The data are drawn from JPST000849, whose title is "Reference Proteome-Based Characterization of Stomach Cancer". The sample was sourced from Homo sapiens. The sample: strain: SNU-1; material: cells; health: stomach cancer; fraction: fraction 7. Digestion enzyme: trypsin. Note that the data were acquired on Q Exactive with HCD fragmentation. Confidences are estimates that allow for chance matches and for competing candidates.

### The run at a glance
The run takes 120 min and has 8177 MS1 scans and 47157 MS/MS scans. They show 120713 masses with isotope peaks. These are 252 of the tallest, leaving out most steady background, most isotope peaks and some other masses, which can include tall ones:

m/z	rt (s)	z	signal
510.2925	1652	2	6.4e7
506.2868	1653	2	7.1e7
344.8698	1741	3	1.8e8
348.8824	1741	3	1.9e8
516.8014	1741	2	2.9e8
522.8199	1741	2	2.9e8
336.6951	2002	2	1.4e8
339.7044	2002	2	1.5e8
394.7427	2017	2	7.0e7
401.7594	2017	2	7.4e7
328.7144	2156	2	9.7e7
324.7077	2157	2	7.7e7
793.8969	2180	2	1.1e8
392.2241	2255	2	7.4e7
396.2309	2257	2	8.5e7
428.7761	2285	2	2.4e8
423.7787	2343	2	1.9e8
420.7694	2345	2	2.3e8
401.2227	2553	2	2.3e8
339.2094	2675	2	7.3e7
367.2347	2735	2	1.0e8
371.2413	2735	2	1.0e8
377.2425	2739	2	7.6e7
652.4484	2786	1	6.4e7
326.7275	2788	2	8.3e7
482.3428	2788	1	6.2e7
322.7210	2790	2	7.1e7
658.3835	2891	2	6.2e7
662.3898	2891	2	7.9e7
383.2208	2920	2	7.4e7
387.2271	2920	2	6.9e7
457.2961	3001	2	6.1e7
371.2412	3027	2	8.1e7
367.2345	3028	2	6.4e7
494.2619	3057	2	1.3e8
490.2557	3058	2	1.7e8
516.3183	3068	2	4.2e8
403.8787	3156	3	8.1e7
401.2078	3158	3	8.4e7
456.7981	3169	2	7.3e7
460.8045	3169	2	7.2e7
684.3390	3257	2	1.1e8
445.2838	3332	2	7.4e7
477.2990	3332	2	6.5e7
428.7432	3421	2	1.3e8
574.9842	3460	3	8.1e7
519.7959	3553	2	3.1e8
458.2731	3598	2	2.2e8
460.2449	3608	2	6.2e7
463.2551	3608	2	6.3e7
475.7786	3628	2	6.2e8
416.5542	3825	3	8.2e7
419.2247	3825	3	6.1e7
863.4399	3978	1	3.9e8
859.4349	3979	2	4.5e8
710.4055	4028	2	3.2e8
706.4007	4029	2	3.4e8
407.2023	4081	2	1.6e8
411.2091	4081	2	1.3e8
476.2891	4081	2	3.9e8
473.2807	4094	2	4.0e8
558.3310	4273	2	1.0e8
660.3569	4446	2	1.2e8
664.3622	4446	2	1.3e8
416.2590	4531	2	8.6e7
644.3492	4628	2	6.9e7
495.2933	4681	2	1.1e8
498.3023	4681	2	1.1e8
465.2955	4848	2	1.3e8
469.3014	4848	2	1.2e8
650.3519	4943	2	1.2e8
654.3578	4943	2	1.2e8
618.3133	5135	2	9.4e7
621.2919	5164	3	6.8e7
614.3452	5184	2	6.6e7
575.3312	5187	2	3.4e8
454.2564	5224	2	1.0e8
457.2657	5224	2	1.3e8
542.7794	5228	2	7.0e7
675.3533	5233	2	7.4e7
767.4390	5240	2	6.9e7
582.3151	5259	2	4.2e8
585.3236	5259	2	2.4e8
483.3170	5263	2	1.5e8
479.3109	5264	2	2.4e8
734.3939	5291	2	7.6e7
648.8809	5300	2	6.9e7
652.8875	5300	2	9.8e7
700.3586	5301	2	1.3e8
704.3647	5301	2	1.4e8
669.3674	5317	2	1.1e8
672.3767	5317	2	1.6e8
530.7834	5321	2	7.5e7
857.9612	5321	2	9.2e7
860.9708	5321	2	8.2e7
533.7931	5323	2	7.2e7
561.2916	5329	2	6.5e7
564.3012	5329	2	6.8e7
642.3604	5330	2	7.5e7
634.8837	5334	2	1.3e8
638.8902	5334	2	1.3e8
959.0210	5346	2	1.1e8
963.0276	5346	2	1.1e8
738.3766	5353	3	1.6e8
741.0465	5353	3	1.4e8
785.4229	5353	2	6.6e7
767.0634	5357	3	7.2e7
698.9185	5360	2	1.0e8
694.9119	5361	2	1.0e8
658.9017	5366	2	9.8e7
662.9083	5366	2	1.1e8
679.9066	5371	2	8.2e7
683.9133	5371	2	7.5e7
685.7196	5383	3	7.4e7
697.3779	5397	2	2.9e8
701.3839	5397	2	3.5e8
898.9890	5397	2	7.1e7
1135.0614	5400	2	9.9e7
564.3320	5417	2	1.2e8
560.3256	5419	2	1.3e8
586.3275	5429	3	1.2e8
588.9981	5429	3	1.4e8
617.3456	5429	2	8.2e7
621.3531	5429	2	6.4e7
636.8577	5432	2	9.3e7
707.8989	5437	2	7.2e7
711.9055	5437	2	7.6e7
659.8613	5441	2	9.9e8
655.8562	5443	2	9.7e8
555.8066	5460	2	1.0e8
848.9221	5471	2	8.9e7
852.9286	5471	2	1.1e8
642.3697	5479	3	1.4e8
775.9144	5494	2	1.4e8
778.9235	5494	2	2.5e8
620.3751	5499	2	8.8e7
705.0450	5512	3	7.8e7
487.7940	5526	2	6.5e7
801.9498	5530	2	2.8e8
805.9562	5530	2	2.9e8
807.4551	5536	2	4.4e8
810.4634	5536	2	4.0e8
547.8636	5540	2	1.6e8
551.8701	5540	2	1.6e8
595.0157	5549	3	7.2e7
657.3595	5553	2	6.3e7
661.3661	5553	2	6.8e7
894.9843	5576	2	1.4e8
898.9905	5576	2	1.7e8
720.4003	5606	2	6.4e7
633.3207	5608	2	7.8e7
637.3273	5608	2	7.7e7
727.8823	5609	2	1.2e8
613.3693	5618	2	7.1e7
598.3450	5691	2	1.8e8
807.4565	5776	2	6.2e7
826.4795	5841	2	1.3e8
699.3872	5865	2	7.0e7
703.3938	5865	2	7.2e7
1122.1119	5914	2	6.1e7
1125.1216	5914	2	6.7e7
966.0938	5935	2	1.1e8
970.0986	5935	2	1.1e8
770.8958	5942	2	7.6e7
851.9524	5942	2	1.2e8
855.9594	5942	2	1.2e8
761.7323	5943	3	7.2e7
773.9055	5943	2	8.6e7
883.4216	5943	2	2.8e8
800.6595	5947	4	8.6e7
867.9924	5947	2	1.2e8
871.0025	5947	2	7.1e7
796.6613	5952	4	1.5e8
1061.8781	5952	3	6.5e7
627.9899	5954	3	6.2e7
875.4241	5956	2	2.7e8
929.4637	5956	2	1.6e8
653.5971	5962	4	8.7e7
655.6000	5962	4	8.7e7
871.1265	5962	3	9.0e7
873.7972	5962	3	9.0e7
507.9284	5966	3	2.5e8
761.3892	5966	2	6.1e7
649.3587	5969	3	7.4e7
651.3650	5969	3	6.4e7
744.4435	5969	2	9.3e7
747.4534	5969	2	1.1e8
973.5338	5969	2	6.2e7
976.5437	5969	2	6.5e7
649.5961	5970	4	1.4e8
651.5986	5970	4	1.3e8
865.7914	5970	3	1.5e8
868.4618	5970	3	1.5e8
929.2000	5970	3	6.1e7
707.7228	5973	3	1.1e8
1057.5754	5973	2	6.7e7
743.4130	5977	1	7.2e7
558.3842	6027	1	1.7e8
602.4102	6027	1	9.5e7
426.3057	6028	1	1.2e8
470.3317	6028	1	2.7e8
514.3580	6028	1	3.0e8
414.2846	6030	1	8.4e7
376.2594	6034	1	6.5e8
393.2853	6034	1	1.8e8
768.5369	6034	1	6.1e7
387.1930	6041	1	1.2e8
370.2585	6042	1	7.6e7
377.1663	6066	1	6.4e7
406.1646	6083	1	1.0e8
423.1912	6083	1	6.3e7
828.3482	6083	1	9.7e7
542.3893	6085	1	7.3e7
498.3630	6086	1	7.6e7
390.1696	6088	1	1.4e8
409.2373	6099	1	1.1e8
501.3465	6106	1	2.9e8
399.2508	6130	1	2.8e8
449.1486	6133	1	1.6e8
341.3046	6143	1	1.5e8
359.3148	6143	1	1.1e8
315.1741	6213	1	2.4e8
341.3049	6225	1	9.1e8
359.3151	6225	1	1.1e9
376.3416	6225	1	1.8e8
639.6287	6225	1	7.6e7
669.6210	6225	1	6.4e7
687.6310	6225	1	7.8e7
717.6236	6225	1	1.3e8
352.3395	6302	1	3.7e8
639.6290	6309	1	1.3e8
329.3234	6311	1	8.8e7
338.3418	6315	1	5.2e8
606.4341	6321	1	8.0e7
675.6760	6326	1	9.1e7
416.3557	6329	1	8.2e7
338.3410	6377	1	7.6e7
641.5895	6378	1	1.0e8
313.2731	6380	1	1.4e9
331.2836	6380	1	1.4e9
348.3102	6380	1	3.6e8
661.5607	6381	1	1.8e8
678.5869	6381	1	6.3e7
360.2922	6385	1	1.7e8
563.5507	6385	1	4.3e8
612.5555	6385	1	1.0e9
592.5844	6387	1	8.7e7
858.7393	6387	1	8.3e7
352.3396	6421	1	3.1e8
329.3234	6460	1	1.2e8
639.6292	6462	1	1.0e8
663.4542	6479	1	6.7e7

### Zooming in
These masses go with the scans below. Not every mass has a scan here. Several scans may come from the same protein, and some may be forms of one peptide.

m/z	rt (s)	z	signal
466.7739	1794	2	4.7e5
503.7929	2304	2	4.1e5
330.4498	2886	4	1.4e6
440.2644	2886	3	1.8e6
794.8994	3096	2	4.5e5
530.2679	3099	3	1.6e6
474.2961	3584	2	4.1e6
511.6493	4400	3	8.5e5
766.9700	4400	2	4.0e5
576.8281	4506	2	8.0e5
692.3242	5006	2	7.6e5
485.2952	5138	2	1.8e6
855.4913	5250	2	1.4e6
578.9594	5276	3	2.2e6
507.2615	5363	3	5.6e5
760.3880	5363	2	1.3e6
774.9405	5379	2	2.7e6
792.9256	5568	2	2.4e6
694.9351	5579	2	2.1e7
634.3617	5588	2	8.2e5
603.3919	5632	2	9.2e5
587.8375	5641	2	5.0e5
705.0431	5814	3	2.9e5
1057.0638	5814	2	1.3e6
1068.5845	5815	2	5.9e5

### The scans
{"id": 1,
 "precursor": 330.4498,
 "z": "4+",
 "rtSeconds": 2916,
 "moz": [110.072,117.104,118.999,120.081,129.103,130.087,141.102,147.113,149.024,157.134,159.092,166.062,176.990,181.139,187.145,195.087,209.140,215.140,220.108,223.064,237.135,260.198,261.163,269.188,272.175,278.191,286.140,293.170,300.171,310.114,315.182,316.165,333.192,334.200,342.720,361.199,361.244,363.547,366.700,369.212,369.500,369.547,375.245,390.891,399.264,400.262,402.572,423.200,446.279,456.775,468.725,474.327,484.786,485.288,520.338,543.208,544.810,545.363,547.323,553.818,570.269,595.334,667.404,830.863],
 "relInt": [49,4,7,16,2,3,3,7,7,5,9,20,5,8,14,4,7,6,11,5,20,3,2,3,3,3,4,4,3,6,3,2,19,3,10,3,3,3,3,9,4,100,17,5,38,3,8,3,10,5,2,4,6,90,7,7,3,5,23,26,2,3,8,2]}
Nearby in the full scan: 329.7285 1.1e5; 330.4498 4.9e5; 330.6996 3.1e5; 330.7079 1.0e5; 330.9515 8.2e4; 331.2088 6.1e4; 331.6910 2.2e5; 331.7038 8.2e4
Peptide: LVHGDIFR[+6.0201]PPR[+6.0201] (near certain, 99%)
Source protein: Transmembrane 9 superfamily member 2 (TM9SF2, Q99805)
Peak annotations: 110.072 imm H, 120.081 imm F, 181.139 y1, 195.087 int. HG, 209.140 int. VH-CO, 237.135 int. VH, 261.163 y2-NH3, 269.188 y4++, 278.191 y2, 286.140 int. GDI, 310.114 int. HGD, 342.720 y5++, 369.547 y9+++, 375.245 y3, 399.264 y6++, 402.572 y10+++, 423.200 int. HGDI, 456.775 y7++, 485.288 y8++, 520.338 y4-NH3, 544.810 y9-H2O++, 553.818 y9++, 667.404 y5-NH3

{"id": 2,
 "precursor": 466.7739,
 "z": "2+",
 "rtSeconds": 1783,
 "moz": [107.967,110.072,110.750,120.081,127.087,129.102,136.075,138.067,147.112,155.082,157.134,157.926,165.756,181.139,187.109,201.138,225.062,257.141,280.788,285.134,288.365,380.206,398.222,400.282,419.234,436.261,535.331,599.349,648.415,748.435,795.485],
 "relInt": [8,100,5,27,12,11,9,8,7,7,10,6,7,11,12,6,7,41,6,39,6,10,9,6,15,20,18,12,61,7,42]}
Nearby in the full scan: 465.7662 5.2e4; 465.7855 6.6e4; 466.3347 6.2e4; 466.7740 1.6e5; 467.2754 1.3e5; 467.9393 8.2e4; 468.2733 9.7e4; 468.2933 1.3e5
Peptide: HFIVPASR[+6.0201] (very likely, 95%)
Source protein: Centromere protein V (CENPV, Q7Z7K6) (or a close relative)
Peak annotations: 110.072 imm H, 120.081 imm F, 181.139 y1, 257.141 a2, 285.134 b2, 380.206 b3-H2O, 398.222 b3, 419.234 y4-NH3, 436.261 y4, 535.331 y5, 648.415 y6, 795.485 y7

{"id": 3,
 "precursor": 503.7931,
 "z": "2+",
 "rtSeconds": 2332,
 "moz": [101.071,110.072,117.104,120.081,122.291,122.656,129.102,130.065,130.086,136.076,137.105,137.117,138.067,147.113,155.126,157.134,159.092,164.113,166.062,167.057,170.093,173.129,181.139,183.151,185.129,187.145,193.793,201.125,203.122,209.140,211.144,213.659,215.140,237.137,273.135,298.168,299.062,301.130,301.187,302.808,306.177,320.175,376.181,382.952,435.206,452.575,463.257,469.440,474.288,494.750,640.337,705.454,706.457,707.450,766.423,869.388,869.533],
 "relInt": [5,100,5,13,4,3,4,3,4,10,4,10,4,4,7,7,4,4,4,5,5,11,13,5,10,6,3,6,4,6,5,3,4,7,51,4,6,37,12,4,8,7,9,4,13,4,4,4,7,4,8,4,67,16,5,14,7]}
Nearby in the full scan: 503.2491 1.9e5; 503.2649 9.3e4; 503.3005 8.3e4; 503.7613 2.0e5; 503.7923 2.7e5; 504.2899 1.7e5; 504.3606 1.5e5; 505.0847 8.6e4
Peptide: HYPLTTLR[+6.0201] (long shot, 30%)
Source protein: Tensin-4 (TNS4, Q8IZW8), if the peptide is right
Peak annotations: 110.072 imm H, 136.076 imm Y, 164.113 y1-NH3, 181.139 y1, 183.151 int. PL-CO, 187.145 int. LT-CO, 211.144 int. PL, 215.140 int. LT, 273.135 a2, 301.130 b2, 706.457 y6, 869.533 y7

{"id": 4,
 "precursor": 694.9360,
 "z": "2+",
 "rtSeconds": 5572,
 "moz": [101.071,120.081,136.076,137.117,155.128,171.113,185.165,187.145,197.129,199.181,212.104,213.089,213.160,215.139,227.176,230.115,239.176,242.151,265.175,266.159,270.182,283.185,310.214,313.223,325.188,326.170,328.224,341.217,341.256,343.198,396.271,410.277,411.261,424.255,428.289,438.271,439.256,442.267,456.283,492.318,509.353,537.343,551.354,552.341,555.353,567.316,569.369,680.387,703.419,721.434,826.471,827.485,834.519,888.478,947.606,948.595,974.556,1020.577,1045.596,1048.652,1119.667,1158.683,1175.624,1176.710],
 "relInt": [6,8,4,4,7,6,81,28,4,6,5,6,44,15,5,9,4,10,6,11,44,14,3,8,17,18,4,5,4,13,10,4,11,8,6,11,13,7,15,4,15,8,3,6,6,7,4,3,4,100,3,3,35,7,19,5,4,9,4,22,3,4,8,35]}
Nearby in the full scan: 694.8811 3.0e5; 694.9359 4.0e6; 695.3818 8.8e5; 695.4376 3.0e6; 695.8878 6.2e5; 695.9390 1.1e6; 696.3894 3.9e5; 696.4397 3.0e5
Peptide: VLGATLLPDLIQK[+8.0142] (near certain, 99%)
Source protein: Puromycin-sensitive aminopeptidase (NPEPPS, P55786)
Peak annotations: 101.071 imm Q, 137.117 y1-H2O, 155.128 y1, 171.113 int. LG, 185.165 a2, 187.145 int. TL-CO, 197.129 int. TL-H2O, 199.181 int. LL-CO, 212.104 int. GAT-H2O, 213.089 int. PD, 213.160 b2, 215.139 int. TL, 227.176 int. LL, 230.115 int. GAT, 242.151 int. IQ, 265.175 y2-H2O, 266.159 y2-NH3, 270.182 b3, 283.185 y2, 310.214 int. TLL-H2O, 313.223 a4, 326.170 int. LPD, 328.224 int. TLL, 341.217 b4, 343.198 int. LGAT, 396.271 y3, 424.255 b5-H2O, 439.256 int. LLPD, 442.267 b5, 509.353 y4, 537.343 b6-H2O, 555.353 b6, 567.316 int. PDLIQ, 703.419 y6-H2O, 721.434 y6, 834.519 y7, 947.606 y8, 1048.652 y9, 1176.710 y11

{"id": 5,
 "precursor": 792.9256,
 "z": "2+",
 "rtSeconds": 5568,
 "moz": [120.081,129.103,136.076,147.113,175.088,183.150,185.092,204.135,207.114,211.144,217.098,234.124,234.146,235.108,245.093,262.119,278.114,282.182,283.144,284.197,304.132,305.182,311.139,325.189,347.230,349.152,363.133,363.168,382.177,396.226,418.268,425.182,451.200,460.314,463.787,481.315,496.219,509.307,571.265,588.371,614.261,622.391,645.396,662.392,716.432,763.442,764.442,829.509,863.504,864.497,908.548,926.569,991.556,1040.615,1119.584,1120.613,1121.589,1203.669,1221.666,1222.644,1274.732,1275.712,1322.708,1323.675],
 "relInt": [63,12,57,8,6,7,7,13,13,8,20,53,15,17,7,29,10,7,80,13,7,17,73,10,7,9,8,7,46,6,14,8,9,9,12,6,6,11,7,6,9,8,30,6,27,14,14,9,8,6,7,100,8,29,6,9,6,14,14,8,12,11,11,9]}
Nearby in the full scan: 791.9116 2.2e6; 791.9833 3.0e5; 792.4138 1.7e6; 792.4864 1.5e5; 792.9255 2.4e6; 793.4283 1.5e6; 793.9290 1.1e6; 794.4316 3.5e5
Peptide: FYAYNPLAGGLLTGK (near certain, 99%)
Source protein: Aflatoxin B1 aldehyde reductase member 2 (AKR7A2, O43488) (or a close relative)
Peak annotations: 120.081 imm F, 129.103 y1-H2O, 136.076 imm Y, 147.113 y1, 183.150 int. PL-CO, 204.135 y2, 207.114 int. YA-CO, 211.144 int. PL, 235.108 int. YA, 278.114 int. YN, 282.182 int. PLA, 283.144 a2, 284.197 int. GLL, 305.182 y3, 311.139 b2, 325.189 int. NPL, 349.152 int. AYN, 382.177 b3, 396.226 int. NPLA, 418.268 y4, 463.787 y10++, 509.307 int. PLAGGL, 588.371 y6, 645.396 y7, 716.432 y8, 829.509 y9, 908.548 y10-H2O, 926.569 y10, 1040.615 y11, 1203.669 y12

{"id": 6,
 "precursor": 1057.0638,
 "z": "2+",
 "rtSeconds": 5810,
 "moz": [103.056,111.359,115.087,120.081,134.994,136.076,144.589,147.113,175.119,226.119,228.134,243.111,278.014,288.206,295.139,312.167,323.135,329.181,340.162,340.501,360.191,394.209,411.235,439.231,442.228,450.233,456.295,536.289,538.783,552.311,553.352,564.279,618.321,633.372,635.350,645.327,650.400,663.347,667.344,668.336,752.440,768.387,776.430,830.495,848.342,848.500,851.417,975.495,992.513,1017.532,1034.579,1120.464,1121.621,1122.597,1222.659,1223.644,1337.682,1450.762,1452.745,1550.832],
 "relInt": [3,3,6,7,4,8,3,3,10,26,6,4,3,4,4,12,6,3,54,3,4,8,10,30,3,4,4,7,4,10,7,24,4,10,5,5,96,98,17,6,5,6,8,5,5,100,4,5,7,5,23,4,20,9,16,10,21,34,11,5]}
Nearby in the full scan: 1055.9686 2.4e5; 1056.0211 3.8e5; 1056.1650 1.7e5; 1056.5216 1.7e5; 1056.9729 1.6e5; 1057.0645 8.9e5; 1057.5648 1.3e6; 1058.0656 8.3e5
Peptide: [-17.0265]-QLPQNVLDTSWPTPPPALR (near certain, 99%)
Source protein: Unconventional myosin-Ic (MYO1C, O00159)
Peak annotations: 175.119 y1, 226.119 int. PQ, 243.111 int. QN, 288.206 y2, 340.162 int. PQN, 439.231 int. PQNV, 442.228 int. NVLD, 450.233 b4, 456.295 y4, 552.311 y10-H2O++, 553.352 y5, 564.279 b5, 633.372 y6-NH3, 635.350 a6, 645.327 b6-H2O, 650.400 y6, 663.347 b6, 667.344 int. PQNVLD, 776.430 b7, 830.495 y8-H2O, 848.500 y8, 975.495 b9-NH3, 992.513 b9, 1034.579 y9, 1121.621 y10, 1222.659 y11, 1337.682 y12, 1450.762 y13

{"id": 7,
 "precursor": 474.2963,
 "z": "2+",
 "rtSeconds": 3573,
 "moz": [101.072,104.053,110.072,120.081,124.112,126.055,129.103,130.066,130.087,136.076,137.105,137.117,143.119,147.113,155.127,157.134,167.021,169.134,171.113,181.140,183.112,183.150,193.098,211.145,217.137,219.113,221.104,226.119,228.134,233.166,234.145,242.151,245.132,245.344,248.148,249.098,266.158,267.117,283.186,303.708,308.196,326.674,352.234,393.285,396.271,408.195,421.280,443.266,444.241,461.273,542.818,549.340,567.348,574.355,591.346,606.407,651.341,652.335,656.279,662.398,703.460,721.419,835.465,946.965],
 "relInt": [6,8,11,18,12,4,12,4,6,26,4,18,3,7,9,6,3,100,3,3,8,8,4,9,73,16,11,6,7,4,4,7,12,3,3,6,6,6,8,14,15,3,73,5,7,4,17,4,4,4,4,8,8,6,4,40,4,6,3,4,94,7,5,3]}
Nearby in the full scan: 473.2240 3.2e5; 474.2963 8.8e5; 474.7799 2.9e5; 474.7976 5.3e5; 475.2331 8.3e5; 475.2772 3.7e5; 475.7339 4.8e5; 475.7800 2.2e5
Peptide: LMPPLIQK[+8.0142] (near certain, 98%)
Source protein: Transportin-1 (TNPO1, Q92973) (or a close relative)
Peak annotations: 101.072 imm Q, 104.053 imm M, 137.117 y1-H2O, 155.127 y1, 183.150 int. PL-CO, 211.145 int. PL, 217.137 a2, 242.151 int. IQ, 245.132 b2, 266.158 y2-NH3, 283.186 y2, 303.708 y5++, 308.196 int. PPL, 352.234 y6++, 396.271 y3, 421.280 int. PPLI, 549.340 int. PPLIQ, 606.407 y5, 703.460 y6

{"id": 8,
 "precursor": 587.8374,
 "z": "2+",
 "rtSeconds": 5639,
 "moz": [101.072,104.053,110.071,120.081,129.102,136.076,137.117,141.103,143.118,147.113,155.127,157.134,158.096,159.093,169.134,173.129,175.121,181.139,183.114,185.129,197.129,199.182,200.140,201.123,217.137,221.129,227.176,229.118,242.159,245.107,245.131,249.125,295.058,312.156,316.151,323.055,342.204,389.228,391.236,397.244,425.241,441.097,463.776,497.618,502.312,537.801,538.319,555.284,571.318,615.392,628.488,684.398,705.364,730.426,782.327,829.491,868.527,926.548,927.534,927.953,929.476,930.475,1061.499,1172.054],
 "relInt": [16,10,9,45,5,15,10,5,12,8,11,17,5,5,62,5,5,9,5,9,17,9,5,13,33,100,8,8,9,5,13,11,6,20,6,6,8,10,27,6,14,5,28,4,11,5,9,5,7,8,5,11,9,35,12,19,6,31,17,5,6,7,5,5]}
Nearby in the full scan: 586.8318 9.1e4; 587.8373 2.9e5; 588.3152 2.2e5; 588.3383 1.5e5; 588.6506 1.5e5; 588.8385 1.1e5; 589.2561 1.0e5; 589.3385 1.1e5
Peptide: TFPVDILFSK[+8.0142] (very likely, 90%)
Source protein: Pre-mRNA-splicing factor ATP-dependent RNA helicase PRP16 (DHX38, Q92620)
Peak annotations: 120.081 imm F, 137.117 y1-H2O, 155.127 y1, 221.129 a2, 242.159 y2, 249.125 b2, 312.156 int. PVD, 342.204 int. DIL, 389.228 y3, 425.241 int. PVDI, 463.776 y8++, 502.312 y4, 615.392 y5, 730.426 y6, 829.491 y7, 926.548 y8

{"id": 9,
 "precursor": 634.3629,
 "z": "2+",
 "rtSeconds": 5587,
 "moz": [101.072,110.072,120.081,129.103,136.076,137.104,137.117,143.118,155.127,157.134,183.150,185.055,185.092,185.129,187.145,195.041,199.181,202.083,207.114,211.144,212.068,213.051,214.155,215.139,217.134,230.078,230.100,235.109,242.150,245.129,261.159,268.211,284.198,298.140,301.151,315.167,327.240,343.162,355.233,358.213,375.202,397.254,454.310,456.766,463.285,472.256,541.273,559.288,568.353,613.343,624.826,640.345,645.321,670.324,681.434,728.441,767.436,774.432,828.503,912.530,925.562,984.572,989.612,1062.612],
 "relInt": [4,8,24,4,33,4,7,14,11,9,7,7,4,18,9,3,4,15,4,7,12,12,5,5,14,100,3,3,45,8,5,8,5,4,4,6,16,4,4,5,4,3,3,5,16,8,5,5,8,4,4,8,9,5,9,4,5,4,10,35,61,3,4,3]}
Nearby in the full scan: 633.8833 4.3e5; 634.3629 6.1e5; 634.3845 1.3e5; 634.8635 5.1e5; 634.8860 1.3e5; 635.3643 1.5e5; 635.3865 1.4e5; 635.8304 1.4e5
Peptide: DNLPFLNSVLK[+8.0142] (near certain, 99%)
Source protein: Inositol polyphosphate 4-phosphatase type II (INPP4B, O15327)
Peak annotations: 120.081 imm F, 137.117 y1-H2O, 155.127 y1, 183.150 int. LP-CO, 202.083 a2, 211.144 int. LP, 212.068 b2-H2O, 213.051 b2-NH3, 217.134 int. PF-CO, 230.078 b2, 245.129 int. PF, 261.159 int. FL, 268.211 y2, 301.151 int. NSV, 315.167 a3, 343.162 b3, 358.213 int. LPF, 375.202 int. FLN, 454.310 y4, 463.285 y8++, 472.256 int. NLPF, 559.288 int. PFLNS, 568.353 y5, 681.434 y6, 828.503 y7, 925.562 y8

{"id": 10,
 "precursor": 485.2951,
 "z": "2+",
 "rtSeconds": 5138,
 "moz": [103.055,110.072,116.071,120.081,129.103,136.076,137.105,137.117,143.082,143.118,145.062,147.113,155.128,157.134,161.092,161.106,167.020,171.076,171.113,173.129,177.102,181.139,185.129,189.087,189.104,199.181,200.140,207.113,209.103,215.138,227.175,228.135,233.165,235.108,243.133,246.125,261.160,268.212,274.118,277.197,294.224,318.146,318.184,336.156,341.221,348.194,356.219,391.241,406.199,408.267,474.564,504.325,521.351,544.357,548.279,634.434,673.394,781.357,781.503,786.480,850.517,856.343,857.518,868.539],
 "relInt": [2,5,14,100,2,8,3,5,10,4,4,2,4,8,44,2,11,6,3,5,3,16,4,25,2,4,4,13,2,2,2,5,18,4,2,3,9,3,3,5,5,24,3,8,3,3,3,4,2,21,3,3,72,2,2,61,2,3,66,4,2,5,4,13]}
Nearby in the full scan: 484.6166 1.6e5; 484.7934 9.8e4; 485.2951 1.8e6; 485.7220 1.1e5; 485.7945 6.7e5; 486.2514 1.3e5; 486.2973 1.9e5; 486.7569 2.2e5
Peptide: TSFLLNLR[+6.0201] (near certain, 99%)
Source protein: Unconventional myosin-Ic (MYO1C, O00159)
Peak annotations: 120.081 imm F, 161.092 a2, 171.076 b2-H2O, 181.139 y1, 189.087 b2, 199.181 int. LL-CO, 200.140 int. LN-CO, 207.113 int. SF-CO, 227.175 int. LL, 228.135 int. LN, 233.165 int. FL-CO, 235.108 int. SF, 261.160 int. FL, 277.197 y2-NH3, 294.224 y2, 318.146 b3-H2O, 336.156 b3, 341.221 int. LLN, 348.194 int. SFL, 391.241 y3-NH3, 408.267 y3, 504.325 y4-NH3, 521.351 y4, 634.434 y5, 781.503 y6, 850.517 y7-H2O, 868.539 y7

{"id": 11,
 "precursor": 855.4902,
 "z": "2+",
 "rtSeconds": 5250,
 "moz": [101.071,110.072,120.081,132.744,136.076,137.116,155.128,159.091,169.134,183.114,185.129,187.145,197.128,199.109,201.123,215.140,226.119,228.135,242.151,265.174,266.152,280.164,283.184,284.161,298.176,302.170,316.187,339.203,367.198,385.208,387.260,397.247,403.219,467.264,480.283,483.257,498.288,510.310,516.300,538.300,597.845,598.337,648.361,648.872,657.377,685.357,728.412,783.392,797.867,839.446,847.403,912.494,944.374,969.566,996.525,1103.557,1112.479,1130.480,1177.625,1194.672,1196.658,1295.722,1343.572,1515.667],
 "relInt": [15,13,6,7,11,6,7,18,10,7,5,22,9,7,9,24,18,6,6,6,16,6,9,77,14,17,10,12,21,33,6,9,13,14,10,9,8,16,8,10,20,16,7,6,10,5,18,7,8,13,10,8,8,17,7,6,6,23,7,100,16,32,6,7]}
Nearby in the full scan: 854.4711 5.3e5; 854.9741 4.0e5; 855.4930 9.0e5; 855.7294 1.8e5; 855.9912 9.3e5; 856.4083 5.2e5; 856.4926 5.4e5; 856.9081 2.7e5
Peptide: ISTITPQIQAFNLQK[+8.0142] (near certain, 99%)
Source protein: Cell division cycle protein 27 homolog (CDC27, P30260)
Peak annotations: 101.071 imm Q, 120.081 imm F, 137.116 y1-H2O, 155.128 y1, 183.114 b2-H2O, 187.145 int. TI-CO, 197.128 int. TI-H2O, 199.109 int. TP, 201.123 b2, 215.140 int. TI, 226.119 int. PQ, 228.135 int. NL, 242.151 int. QI, 265.174 y2-H2O, 283.184 y2, 284.161 b3-H2O, 298.176 int. TIT-H2O, 302.170 b3, 316.187 int. TIT, 339.203 int. PQI, 397.247 b4-H2O, 403.219 int. STIT, 467.264 int. PQIQ, 498.288 b5-H2O, 510.310 y4, 516.300 b5, 538.300 int. PQIQA, 597.845 y10++, 648.361 y11++, 657.377 y5, 728.412 y6, 839.446 y7-NH3, 969.566 y8, 1177.625 y10-NH3, 1194.672 y10, 1295.722 y11

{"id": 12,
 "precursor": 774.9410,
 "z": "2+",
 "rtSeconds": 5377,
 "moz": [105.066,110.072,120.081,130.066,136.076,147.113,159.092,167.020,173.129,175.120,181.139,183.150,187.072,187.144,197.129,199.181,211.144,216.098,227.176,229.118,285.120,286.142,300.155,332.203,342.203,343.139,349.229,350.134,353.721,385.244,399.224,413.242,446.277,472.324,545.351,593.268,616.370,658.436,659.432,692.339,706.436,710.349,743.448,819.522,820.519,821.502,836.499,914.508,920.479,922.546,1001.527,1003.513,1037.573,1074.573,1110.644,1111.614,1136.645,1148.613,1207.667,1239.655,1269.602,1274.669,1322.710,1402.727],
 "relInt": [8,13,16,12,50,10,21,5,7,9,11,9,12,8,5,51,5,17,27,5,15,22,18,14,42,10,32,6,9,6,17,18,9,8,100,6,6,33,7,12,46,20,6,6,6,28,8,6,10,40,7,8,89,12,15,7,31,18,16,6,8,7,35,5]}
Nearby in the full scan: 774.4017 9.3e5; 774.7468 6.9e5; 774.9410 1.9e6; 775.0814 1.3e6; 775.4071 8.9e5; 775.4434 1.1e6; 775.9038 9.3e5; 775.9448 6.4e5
Peptide: LLDAVDTYIPVPAR[+6.0201] (near certain, 99%)
Source protein: Elongation factor Tu, mitochondrial (TUFM, P49411)
Peak annotations: 136.076 imm Y, 181.139 y1, 183.150 int. IP-CO, 187.072 int. DA, 197.129 int. PV, 199.181 a2, 211.144 int. IP, 227.176 b2, 229.118 int. LD, 286.142 int. DAV, 300.155 int. LDA, 332.203 y3-NH3, 342.203 b3, 349.229 y3, 385.244 a4, 399.224 int. LDAV, 413.242 b4, 545.351 y5, 658.436 y6, 821.502 y7, 922.546 y8, 1037.573 y9, 1136.645 y10, 1322.710 y12

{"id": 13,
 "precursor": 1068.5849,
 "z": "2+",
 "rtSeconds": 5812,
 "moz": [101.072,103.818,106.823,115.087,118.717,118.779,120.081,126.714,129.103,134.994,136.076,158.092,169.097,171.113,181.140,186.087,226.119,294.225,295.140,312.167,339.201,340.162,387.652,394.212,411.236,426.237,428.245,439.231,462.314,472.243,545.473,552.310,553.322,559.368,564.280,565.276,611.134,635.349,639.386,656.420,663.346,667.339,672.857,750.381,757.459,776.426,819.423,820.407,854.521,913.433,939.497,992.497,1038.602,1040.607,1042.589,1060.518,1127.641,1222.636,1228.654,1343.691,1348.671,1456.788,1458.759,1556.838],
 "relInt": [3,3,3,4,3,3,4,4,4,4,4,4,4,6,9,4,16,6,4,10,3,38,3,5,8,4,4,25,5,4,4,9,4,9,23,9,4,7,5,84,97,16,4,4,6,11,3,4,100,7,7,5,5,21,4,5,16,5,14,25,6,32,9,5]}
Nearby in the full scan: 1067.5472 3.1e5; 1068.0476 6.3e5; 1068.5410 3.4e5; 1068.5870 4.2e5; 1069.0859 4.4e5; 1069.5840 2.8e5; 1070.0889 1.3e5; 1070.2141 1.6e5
Peptide: QLPQNVLDTSWPTPPPALR[+6.0201] (near certain, 99%)
Source protein: Unconventional myosin-Ic (MYO1C, O00159)
Peak annotations: 101.072 a1, 169.097 int. PA, 181.140 y1, 226.119 int. PQ, 294.225 y2, 339.201 b3, 340.162 int. PQN, 439.231 int. PQNV, 462.314 y4, 559.368 y5, 564.280 b5-NH3, 639.386 y6-NH3, 656.420 y6, 663.346 b6-NH3, 667.339 int. PQNVLD, 757.459 y7, 776.426 b7-NH3, 854.521 y8, 939.497 y17-NH3++, 992.497 b9-NH3, 1040.607 y9, 1127.641 y10, 1343.691 y12, 1456.788 y13

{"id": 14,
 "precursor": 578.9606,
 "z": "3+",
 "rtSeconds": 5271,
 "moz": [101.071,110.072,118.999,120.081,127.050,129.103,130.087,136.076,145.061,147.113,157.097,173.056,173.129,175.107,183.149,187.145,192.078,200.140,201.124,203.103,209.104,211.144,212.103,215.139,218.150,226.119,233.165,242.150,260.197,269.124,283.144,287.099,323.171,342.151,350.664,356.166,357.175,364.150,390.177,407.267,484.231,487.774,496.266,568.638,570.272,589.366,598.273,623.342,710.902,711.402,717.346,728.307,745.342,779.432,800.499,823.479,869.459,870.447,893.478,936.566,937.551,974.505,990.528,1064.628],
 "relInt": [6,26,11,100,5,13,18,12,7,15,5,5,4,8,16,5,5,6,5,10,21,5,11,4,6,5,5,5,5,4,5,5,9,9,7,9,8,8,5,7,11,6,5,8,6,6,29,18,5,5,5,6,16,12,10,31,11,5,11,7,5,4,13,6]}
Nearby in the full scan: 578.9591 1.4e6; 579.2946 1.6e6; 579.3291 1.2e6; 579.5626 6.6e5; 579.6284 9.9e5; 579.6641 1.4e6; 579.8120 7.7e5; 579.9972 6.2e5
Peptide: AHFQNFPNGVTDFIK (near certain, 99%)
Source protein: Transportin-1 (TNPO1, Q92973)
Peak annotations: 101.071 imm Q, 110.072 imm H, 120.081 imm F, 129.103 y1-H2O, 130.087 y1-NH3, 147.113 y1, 157.097 int. GV, 173.129 int. VT-CO, 201.124 int. VT, 209.104 b2, 212.103 int. PN, 260.197 y2, 269.124 int. PNG, 364.150 int. TDF, 390.177 int. FQN, 407.267 y3, 484.231 b4, 598.273 b5, 623.342 y5, 717.346 a6, 745.342 b6, 779.432 y7, 893.478 y8, 990.528 y9
Likely also present: TTIENIQLPHTLLSR [z=3] - 203.103 b2, 589.366 y5, 823.479 y7, 936.566 y8, 1064.628 y9

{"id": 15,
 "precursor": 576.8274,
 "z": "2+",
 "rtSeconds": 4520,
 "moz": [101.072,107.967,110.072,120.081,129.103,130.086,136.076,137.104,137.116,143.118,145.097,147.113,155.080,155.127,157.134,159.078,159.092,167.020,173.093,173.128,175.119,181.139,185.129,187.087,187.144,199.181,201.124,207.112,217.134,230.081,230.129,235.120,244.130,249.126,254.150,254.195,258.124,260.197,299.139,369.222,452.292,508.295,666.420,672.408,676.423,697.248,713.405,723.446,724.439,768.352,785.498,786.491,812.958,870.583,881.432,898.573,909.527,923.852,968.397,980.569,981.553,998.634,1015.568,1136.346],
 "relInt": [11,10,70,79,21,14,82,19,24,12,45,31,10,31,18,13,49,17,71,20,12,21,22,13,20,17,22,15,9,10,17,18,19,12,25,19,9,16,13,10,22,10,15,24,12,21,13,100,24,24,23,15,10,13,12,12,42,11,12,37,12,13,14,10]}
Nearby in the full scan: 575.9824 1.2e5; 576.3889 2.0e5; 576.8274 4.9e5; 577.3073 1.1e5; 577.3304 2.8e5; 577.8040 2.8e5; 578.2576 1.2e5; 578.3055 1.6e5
Peptide: TAAWGTLGTLR[+6.0201] (near certain, 99%)
Source protein: Annexin A9 (ANXA9, O76027)
Peak annotations: 145.097 a2, 155.080 b2-H2O, 159.092 imm W, 173.093 b2, 181.139 y1, 244.130 b3, 452.292 y4, 666.420 y6, 723.446 y7, 909.527 y8, 980.569 y9

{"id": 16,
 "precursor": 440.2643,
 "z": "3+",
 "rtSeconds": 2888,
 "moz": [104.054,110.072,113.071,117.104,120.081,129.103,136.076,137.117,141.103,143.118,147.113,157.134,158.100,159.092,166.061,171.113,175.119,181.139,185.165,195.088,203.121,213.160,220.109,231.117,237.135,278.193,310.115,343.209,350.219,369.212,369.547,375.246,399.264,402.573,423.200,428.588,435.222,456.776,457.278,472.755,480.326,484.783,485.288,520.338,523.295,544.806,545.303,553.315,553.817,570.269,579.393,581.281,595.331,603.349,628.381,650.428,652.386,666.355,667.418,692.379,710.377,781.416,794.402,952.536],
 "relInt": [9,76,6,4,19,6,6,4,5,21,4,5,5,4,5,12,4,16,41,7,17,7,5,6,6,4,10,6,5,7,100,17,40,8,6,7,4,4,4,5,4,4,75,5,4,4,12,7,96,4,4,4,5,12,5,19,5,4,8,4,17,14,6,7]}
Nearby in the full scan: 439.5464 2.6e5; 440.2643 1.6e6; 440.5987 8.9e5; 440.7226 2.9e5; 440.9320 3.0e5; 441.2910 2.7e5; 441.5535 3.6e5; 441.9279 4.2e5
The same neutral mass as scan 1, at another charge and at about the same time. Recurring here: scan 1's y2, y3, y6++, y7++, y8++, y9++, y9+++ and y10+++.
Peptide: LVHGDIFR[+6.0201]PPR[+6.0201] (near certain, 99%)
Source protein: Transmembrane 9 superfamily member 2 (TM9SF2, Q99805)
Peak annotations: 110.072 imm H, 120.081 imm F, 181.139 y1, 185.165 a2, 195.088 int. HG, 213.160 b2, 237.135 int. VH, 278.193 y2, 310.115 int. HGD, 350.219 b3, 369.547 y9+++, 375.246 y3, 399.264 y6++, 402.573 y10+++, 423.200 int. HGDI, 456.776 y7++, 457.278 y7++ isotope, 485.288 y8++, 520.338 y4-NH3, 544.806 y9-H2O++, 545.303 y9-NH3++, 553.817 y9++, 603.349 y10++, 952.536 y8-NH3

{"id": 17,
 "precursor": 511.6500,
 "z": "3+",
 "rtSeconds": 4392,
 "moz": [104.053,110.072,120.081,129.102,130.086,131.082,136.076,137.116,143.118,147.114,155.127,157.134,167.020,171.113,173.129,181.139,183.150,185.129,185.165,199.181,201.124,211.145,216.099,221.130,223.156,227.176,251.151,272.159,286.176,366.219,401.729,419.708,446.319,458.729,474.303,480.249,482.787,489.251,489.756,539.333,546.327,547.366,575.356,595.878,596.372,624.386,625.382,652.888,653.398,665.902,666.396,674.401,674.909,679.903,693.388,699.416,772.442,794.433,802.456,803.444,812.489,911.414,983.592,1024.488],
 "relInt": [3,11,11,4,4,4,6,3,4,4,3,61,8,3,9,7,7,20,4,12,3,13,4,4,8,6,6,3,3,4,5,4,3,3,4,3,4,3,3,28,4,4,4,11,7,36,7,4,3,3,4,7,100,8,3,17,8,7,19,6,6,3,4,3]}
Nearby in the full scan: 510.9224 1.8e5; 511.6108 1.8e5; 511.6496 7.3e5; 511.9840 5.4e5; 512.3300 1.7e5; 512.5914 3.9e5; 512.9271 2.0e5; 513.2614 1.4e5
Peptide: AITGILR[+6.0201]PPLEQGR[+6.0201] (near certain, 99%)
Source protein: Periplakin (PPL, O60437)
Peak annotations: 143.118 int. GI-CO, 157.134 a2, 171.113 int. GI, 181.139 y1, 183.150 int. PL-CO, 185.129 b2, 199.181 int. IL-CO, 211.145 int. PL, 227.176 int. IL, 272.159 int. ITG, 286.176 b3, 366.219 y3, 401.729 y7++, 446.319 int. GILR[+6.0201], 482.787 y8++, 539.333 y9++, 575.356 b11-H2O++, 595.878 y10++, 624.386 y11++, 665.902 y12-H2O++, 666.396 y12-NH3++, 674.909 y12++, 802.456 y7

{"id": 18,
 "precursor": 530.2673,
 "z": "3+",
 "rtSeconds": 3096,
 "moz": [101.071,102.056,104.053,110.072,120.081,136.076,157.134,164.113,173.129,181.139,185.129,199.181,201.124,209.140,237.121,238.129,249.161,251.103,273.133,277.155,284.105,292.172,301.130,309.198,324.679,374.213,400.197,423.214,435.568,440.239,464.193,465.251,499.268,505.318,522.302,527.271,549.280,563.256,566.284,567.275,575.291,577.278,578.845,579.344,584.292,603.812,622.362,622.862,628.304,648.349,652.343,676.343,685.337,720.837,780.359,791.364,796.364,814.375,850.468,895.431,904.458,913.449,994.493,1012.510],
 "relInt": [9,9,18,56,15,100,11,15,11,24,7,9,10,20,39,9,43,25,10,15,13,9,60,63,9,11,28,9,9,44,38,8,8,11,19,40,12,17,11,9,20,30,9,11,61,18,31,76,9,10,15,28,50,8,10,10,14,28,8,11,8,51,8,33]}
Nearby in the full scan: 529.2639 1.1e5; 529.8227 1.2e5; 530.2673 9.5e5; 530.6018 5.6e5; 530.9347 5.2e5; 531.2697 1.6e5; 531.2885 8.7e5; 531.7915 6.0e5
Peptide: IYYHVVETGSMGAR[+6.0201] (near certain, 99%)
Source protein: Transmembrane 9 superfamily member 2 (TM9SF2, Q99805)
Peak annotations: 102.056 imm E, 104.053 imm M, 110.072 imm H, 136.076 imm Y, 164.113 y1-NH3, 181.139 y1, 249.161 a2, 273.133 int. YH-CO, 277.155 b2, 292.172 y3-NH3, 301.130 int. YH, 309.198 y3, 400.197 int. YHV, 423.214 y4-NH3, 440.239 y4, 464.193 int. YYH, 499.268 int. YHVV, 527.271 y5, 549.280 a4, 566.284 y6-H2O, 577.278 b4, 584.292 y6, 648.349 a5, 676.343 b5, 685.337 y7, 814.375 y8, 904.458 b7, 913.449 y9, 1012.510 y10

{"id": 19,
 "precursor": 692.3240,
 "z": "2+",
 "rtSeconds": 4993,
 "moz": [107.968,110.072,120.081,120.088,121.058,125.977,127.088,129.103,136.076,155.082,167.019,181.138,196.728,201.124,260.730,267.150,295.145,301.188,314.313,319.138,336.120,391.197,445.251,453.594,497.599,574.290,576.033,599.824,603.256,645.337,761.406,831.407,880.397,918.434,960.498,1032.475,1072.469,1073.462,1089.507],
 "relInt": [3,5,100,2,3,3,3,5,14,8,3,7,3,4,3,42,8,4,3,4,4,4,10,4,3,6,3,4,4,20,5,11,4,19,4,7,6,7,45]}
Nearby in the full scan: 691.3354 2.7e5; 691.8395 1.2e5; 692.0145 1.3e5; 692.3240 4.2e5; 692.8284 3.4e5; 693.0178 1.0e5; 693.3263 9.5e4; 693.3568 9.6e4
Peptide: FFGNSWAETYR[+6.0201] (near certain, 99%)
Source protein: Aflatoxin B1 aldehyde reductase member 2 (AKR7A2, O43488)
Peak annotations: 120.081 imm F, 136.076 imm Y, 181.138 y1, 267.150 a2, 295.145 b2, 319.138 int. FGN, 445.251 y3, 574.290 y4, 645.337 y5, 831.407 y6, 918.434 y7, 1032.475 y8, 1072.469 y9-NH3, 1089.507 y9

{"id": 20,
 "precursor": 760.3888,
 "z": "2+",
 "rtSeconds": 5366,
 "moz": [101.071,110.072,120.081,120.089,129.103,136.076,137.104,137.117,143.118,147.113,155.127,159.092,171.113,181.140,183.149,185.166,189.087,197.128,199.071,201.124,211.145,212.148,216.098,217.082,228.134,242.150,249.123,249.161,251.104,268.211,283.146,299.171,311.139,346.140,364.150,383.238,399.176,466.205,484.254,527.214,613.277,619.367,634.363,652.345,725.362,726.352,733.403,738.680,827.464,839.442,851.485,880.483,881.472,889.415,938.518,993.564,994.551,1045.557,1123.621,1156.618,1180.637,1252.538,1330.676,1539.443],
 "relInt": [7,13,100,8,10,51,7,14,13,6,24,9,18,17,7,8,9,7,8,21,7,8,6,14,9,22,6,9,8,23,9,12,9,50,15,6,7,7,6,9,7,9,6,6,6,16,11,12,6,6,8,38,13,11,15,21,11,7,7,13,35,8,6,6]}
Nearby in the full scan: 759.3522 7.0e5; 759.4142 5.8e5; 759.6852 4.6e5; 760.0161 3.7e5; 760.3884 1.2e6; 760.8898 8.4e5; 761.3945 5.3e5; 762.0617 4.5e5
Peptide: DTFYIFNHVDIK[+8.0142] (near certain, 99%)
Source protein: Transmembrane 9 superfamily member 2 (TM9SF2, Q99805)
Peak annotations: 110.072 imm H, 120.081 imm F, 136.076 imm Y, 137.117 y1-H2O, 155.127 y1, 189.087 a2, 199.071 b2-H2O, 217.082 b2, 249.123 int. TF, 268.211 y2, 283.146 int. FY-CO, 311.139 int. FY, 346.140 b3-H2O, 364.150 b3, 383.238 y3, 399.176 int. FNH, 466.205 int. NHVD, 527.214 b4, 619.367 y5, 652.345 y10++, 733.403 y6, 880.483 y7, 993.564 y8, 1156.618 y9

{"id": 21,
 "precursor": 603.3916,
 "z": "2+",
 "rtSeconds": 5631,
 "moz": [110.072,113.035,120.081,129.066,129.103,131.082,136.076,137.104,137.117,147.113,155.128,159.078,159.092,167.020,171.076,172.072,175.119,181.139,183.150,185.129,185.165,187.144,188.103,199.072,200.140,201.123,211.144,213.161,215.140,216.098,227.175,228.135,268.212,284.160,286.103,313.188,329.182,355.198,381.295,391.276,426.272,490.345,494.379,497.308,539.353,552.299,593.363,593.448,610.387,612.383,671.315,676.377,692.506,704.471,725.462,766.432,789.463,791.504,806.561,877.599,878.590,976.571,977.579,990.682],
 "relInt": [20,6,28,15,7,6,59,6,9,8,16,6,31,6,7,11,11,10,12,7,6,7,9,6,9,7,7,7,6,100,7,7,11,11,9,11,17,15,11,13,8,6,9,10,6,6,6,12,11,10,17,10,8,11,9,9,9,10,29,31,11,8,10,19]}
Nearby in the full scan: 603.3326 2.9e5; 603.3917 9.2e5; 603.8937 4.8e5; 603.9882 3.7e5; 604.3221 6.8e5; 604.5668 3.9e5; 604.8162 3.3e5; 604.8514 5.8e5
Peptide: TNLANVVLLLK[+8.0142] (near certain, 99%)
Source protein: Pre-mRNA-splicing factor ATP-dependent RNA helicase PRP16 (DHX38, Q92620)
Peak annotations: 137.117 y1-H2O, 155.128 y1, 188.103 a2, 199.072 b2-NH3, 216.098 b2, 268.212 y2, 313.188 int. NVV, 329.182 b3, 381.295 y3, 426.272 int. NVVL, 494.379 y4, 593.448 y5, 806.561 y7, 877.599 y8, 990.682 y9

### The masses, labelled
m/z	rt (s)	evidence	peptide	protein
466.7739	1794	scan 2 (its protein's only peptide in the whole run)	HFIVPASR[+6.0201]	CENPV (or a close relative) (rests on one peptide)
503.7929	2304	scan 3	HYPLTTLR[+6.0201] (only a guess)	TNS4, if the peptide is right
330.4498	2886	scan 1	LVHGDIFR[+6.0201]PPR[+6.0201]	TM9SF2
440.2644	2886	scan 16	LVHGDIFR[+6.0201]PPR[+6.0201]	TM9SF2
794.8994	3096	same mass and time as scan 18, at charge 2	IYYHVVETGSMGAR[+6.0201]	TM9SF2
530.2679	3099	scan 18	IYYHVVETGSMGAR[+6.0201]	TM9SF2
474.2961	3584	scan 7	LMPPLIQK[+8.0142]	TNPO1 (or a close relative)
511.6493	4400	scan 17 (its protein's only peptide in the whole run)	AITGILR[+6.0201]PPLEQGR[+6.0201]	PPL (rests on one peptide)
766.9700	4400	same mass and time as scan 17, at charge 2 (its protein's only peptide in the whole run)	AITGILR[+6.0201]PPLEQGR[+6.0201]	PPL (rests on one peptide)
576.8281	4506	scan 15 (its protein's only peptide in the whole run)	TAAWGTLGTLR[+6.0201]	ANXA9 (rests on one peptide)
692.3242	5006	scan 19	FFGNSWAETYR[+6.0201]	AKR7A2
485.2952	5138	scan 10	TSFLLNLR[+6.0201]	MYO1C
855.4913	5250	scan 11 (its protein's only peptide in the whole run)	ISTITPQIQAFNLQK[+8.0142]	CDC27 (rests on one peptide)
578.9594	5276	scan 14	AHFQNFPNGVTDFIK	TNPO1
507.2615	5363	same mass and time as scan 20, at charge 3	DTFYIFNHVDIK[+8.0142]	TM9SF2
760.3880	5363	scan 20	DTFYIFNHVDIK[+8.0142]	TM9SF2
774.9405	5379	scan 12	LLDAVDTYIPVPAR[+6.0201]	TUFM
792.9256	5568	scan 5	FYAYNPLAGGLLTGK	AKR7A2 (or a close relative)
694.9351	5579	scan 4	VLGATLLPDLIQK[+8.0142]	NPEPPS
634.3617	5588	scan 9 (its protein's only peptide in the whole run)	DNLPFLNSVLK[+8.0142]	INPP4B (rests on one peptide)
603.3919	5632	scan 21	TNLANVVLLLK[+8.0142]	DHX38
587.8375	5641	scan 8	TFPVDILFSK[+8.0142]	DHX38
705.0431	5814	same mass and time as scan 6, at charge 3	[-17.0265]-QLPQNVLDTSWPTPPPALR	MYO1C
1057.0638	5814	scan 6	[-17.0265]-QLPQNVLDTSWPTPPPALR	MYO1C
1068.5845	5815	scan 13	QLPQNVLDTSWPTPPPALR[+6.0201]	MYO1C

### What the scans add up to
- Scans 1, 16, 18 and 20: 3 peptides of Transmembrane 9 superfamily member 2 (TM9SF2, Q99805). These scans cover residues 204-229 and 350-360 of its 663 residues.
- Scans 5 and 19: 2 peptides of Aflatoxin B1 aldehyde reductase member 2 (AKR7A2, O43488). These scans cover residues 222-236 and 251-261 of its 359 residues. 1 of the peptides could also come from a close relative.
- Scans 6, 10 and 13: 2 peptides of Unconventional myosin-Ic (MYO1C, O00159). These scans cover residues 814-821 and 823-841 of its 1063 residues.
- Scans 7 and 14: 2 peptides of Transportin-1 (TNPO1, Q92973). These scans cover residues 86-100 and 573-580 of its 898 residues. 1 of the peptides could also come from a close relative.
- Scans 8 and 21: 2 peptides of Pre-mRNA-splicing factor ATP-dependent RNA helicase PRP16 (DHX38, Q92620). These scans cover residues 708-717 and 889-899 of its 1227 residues.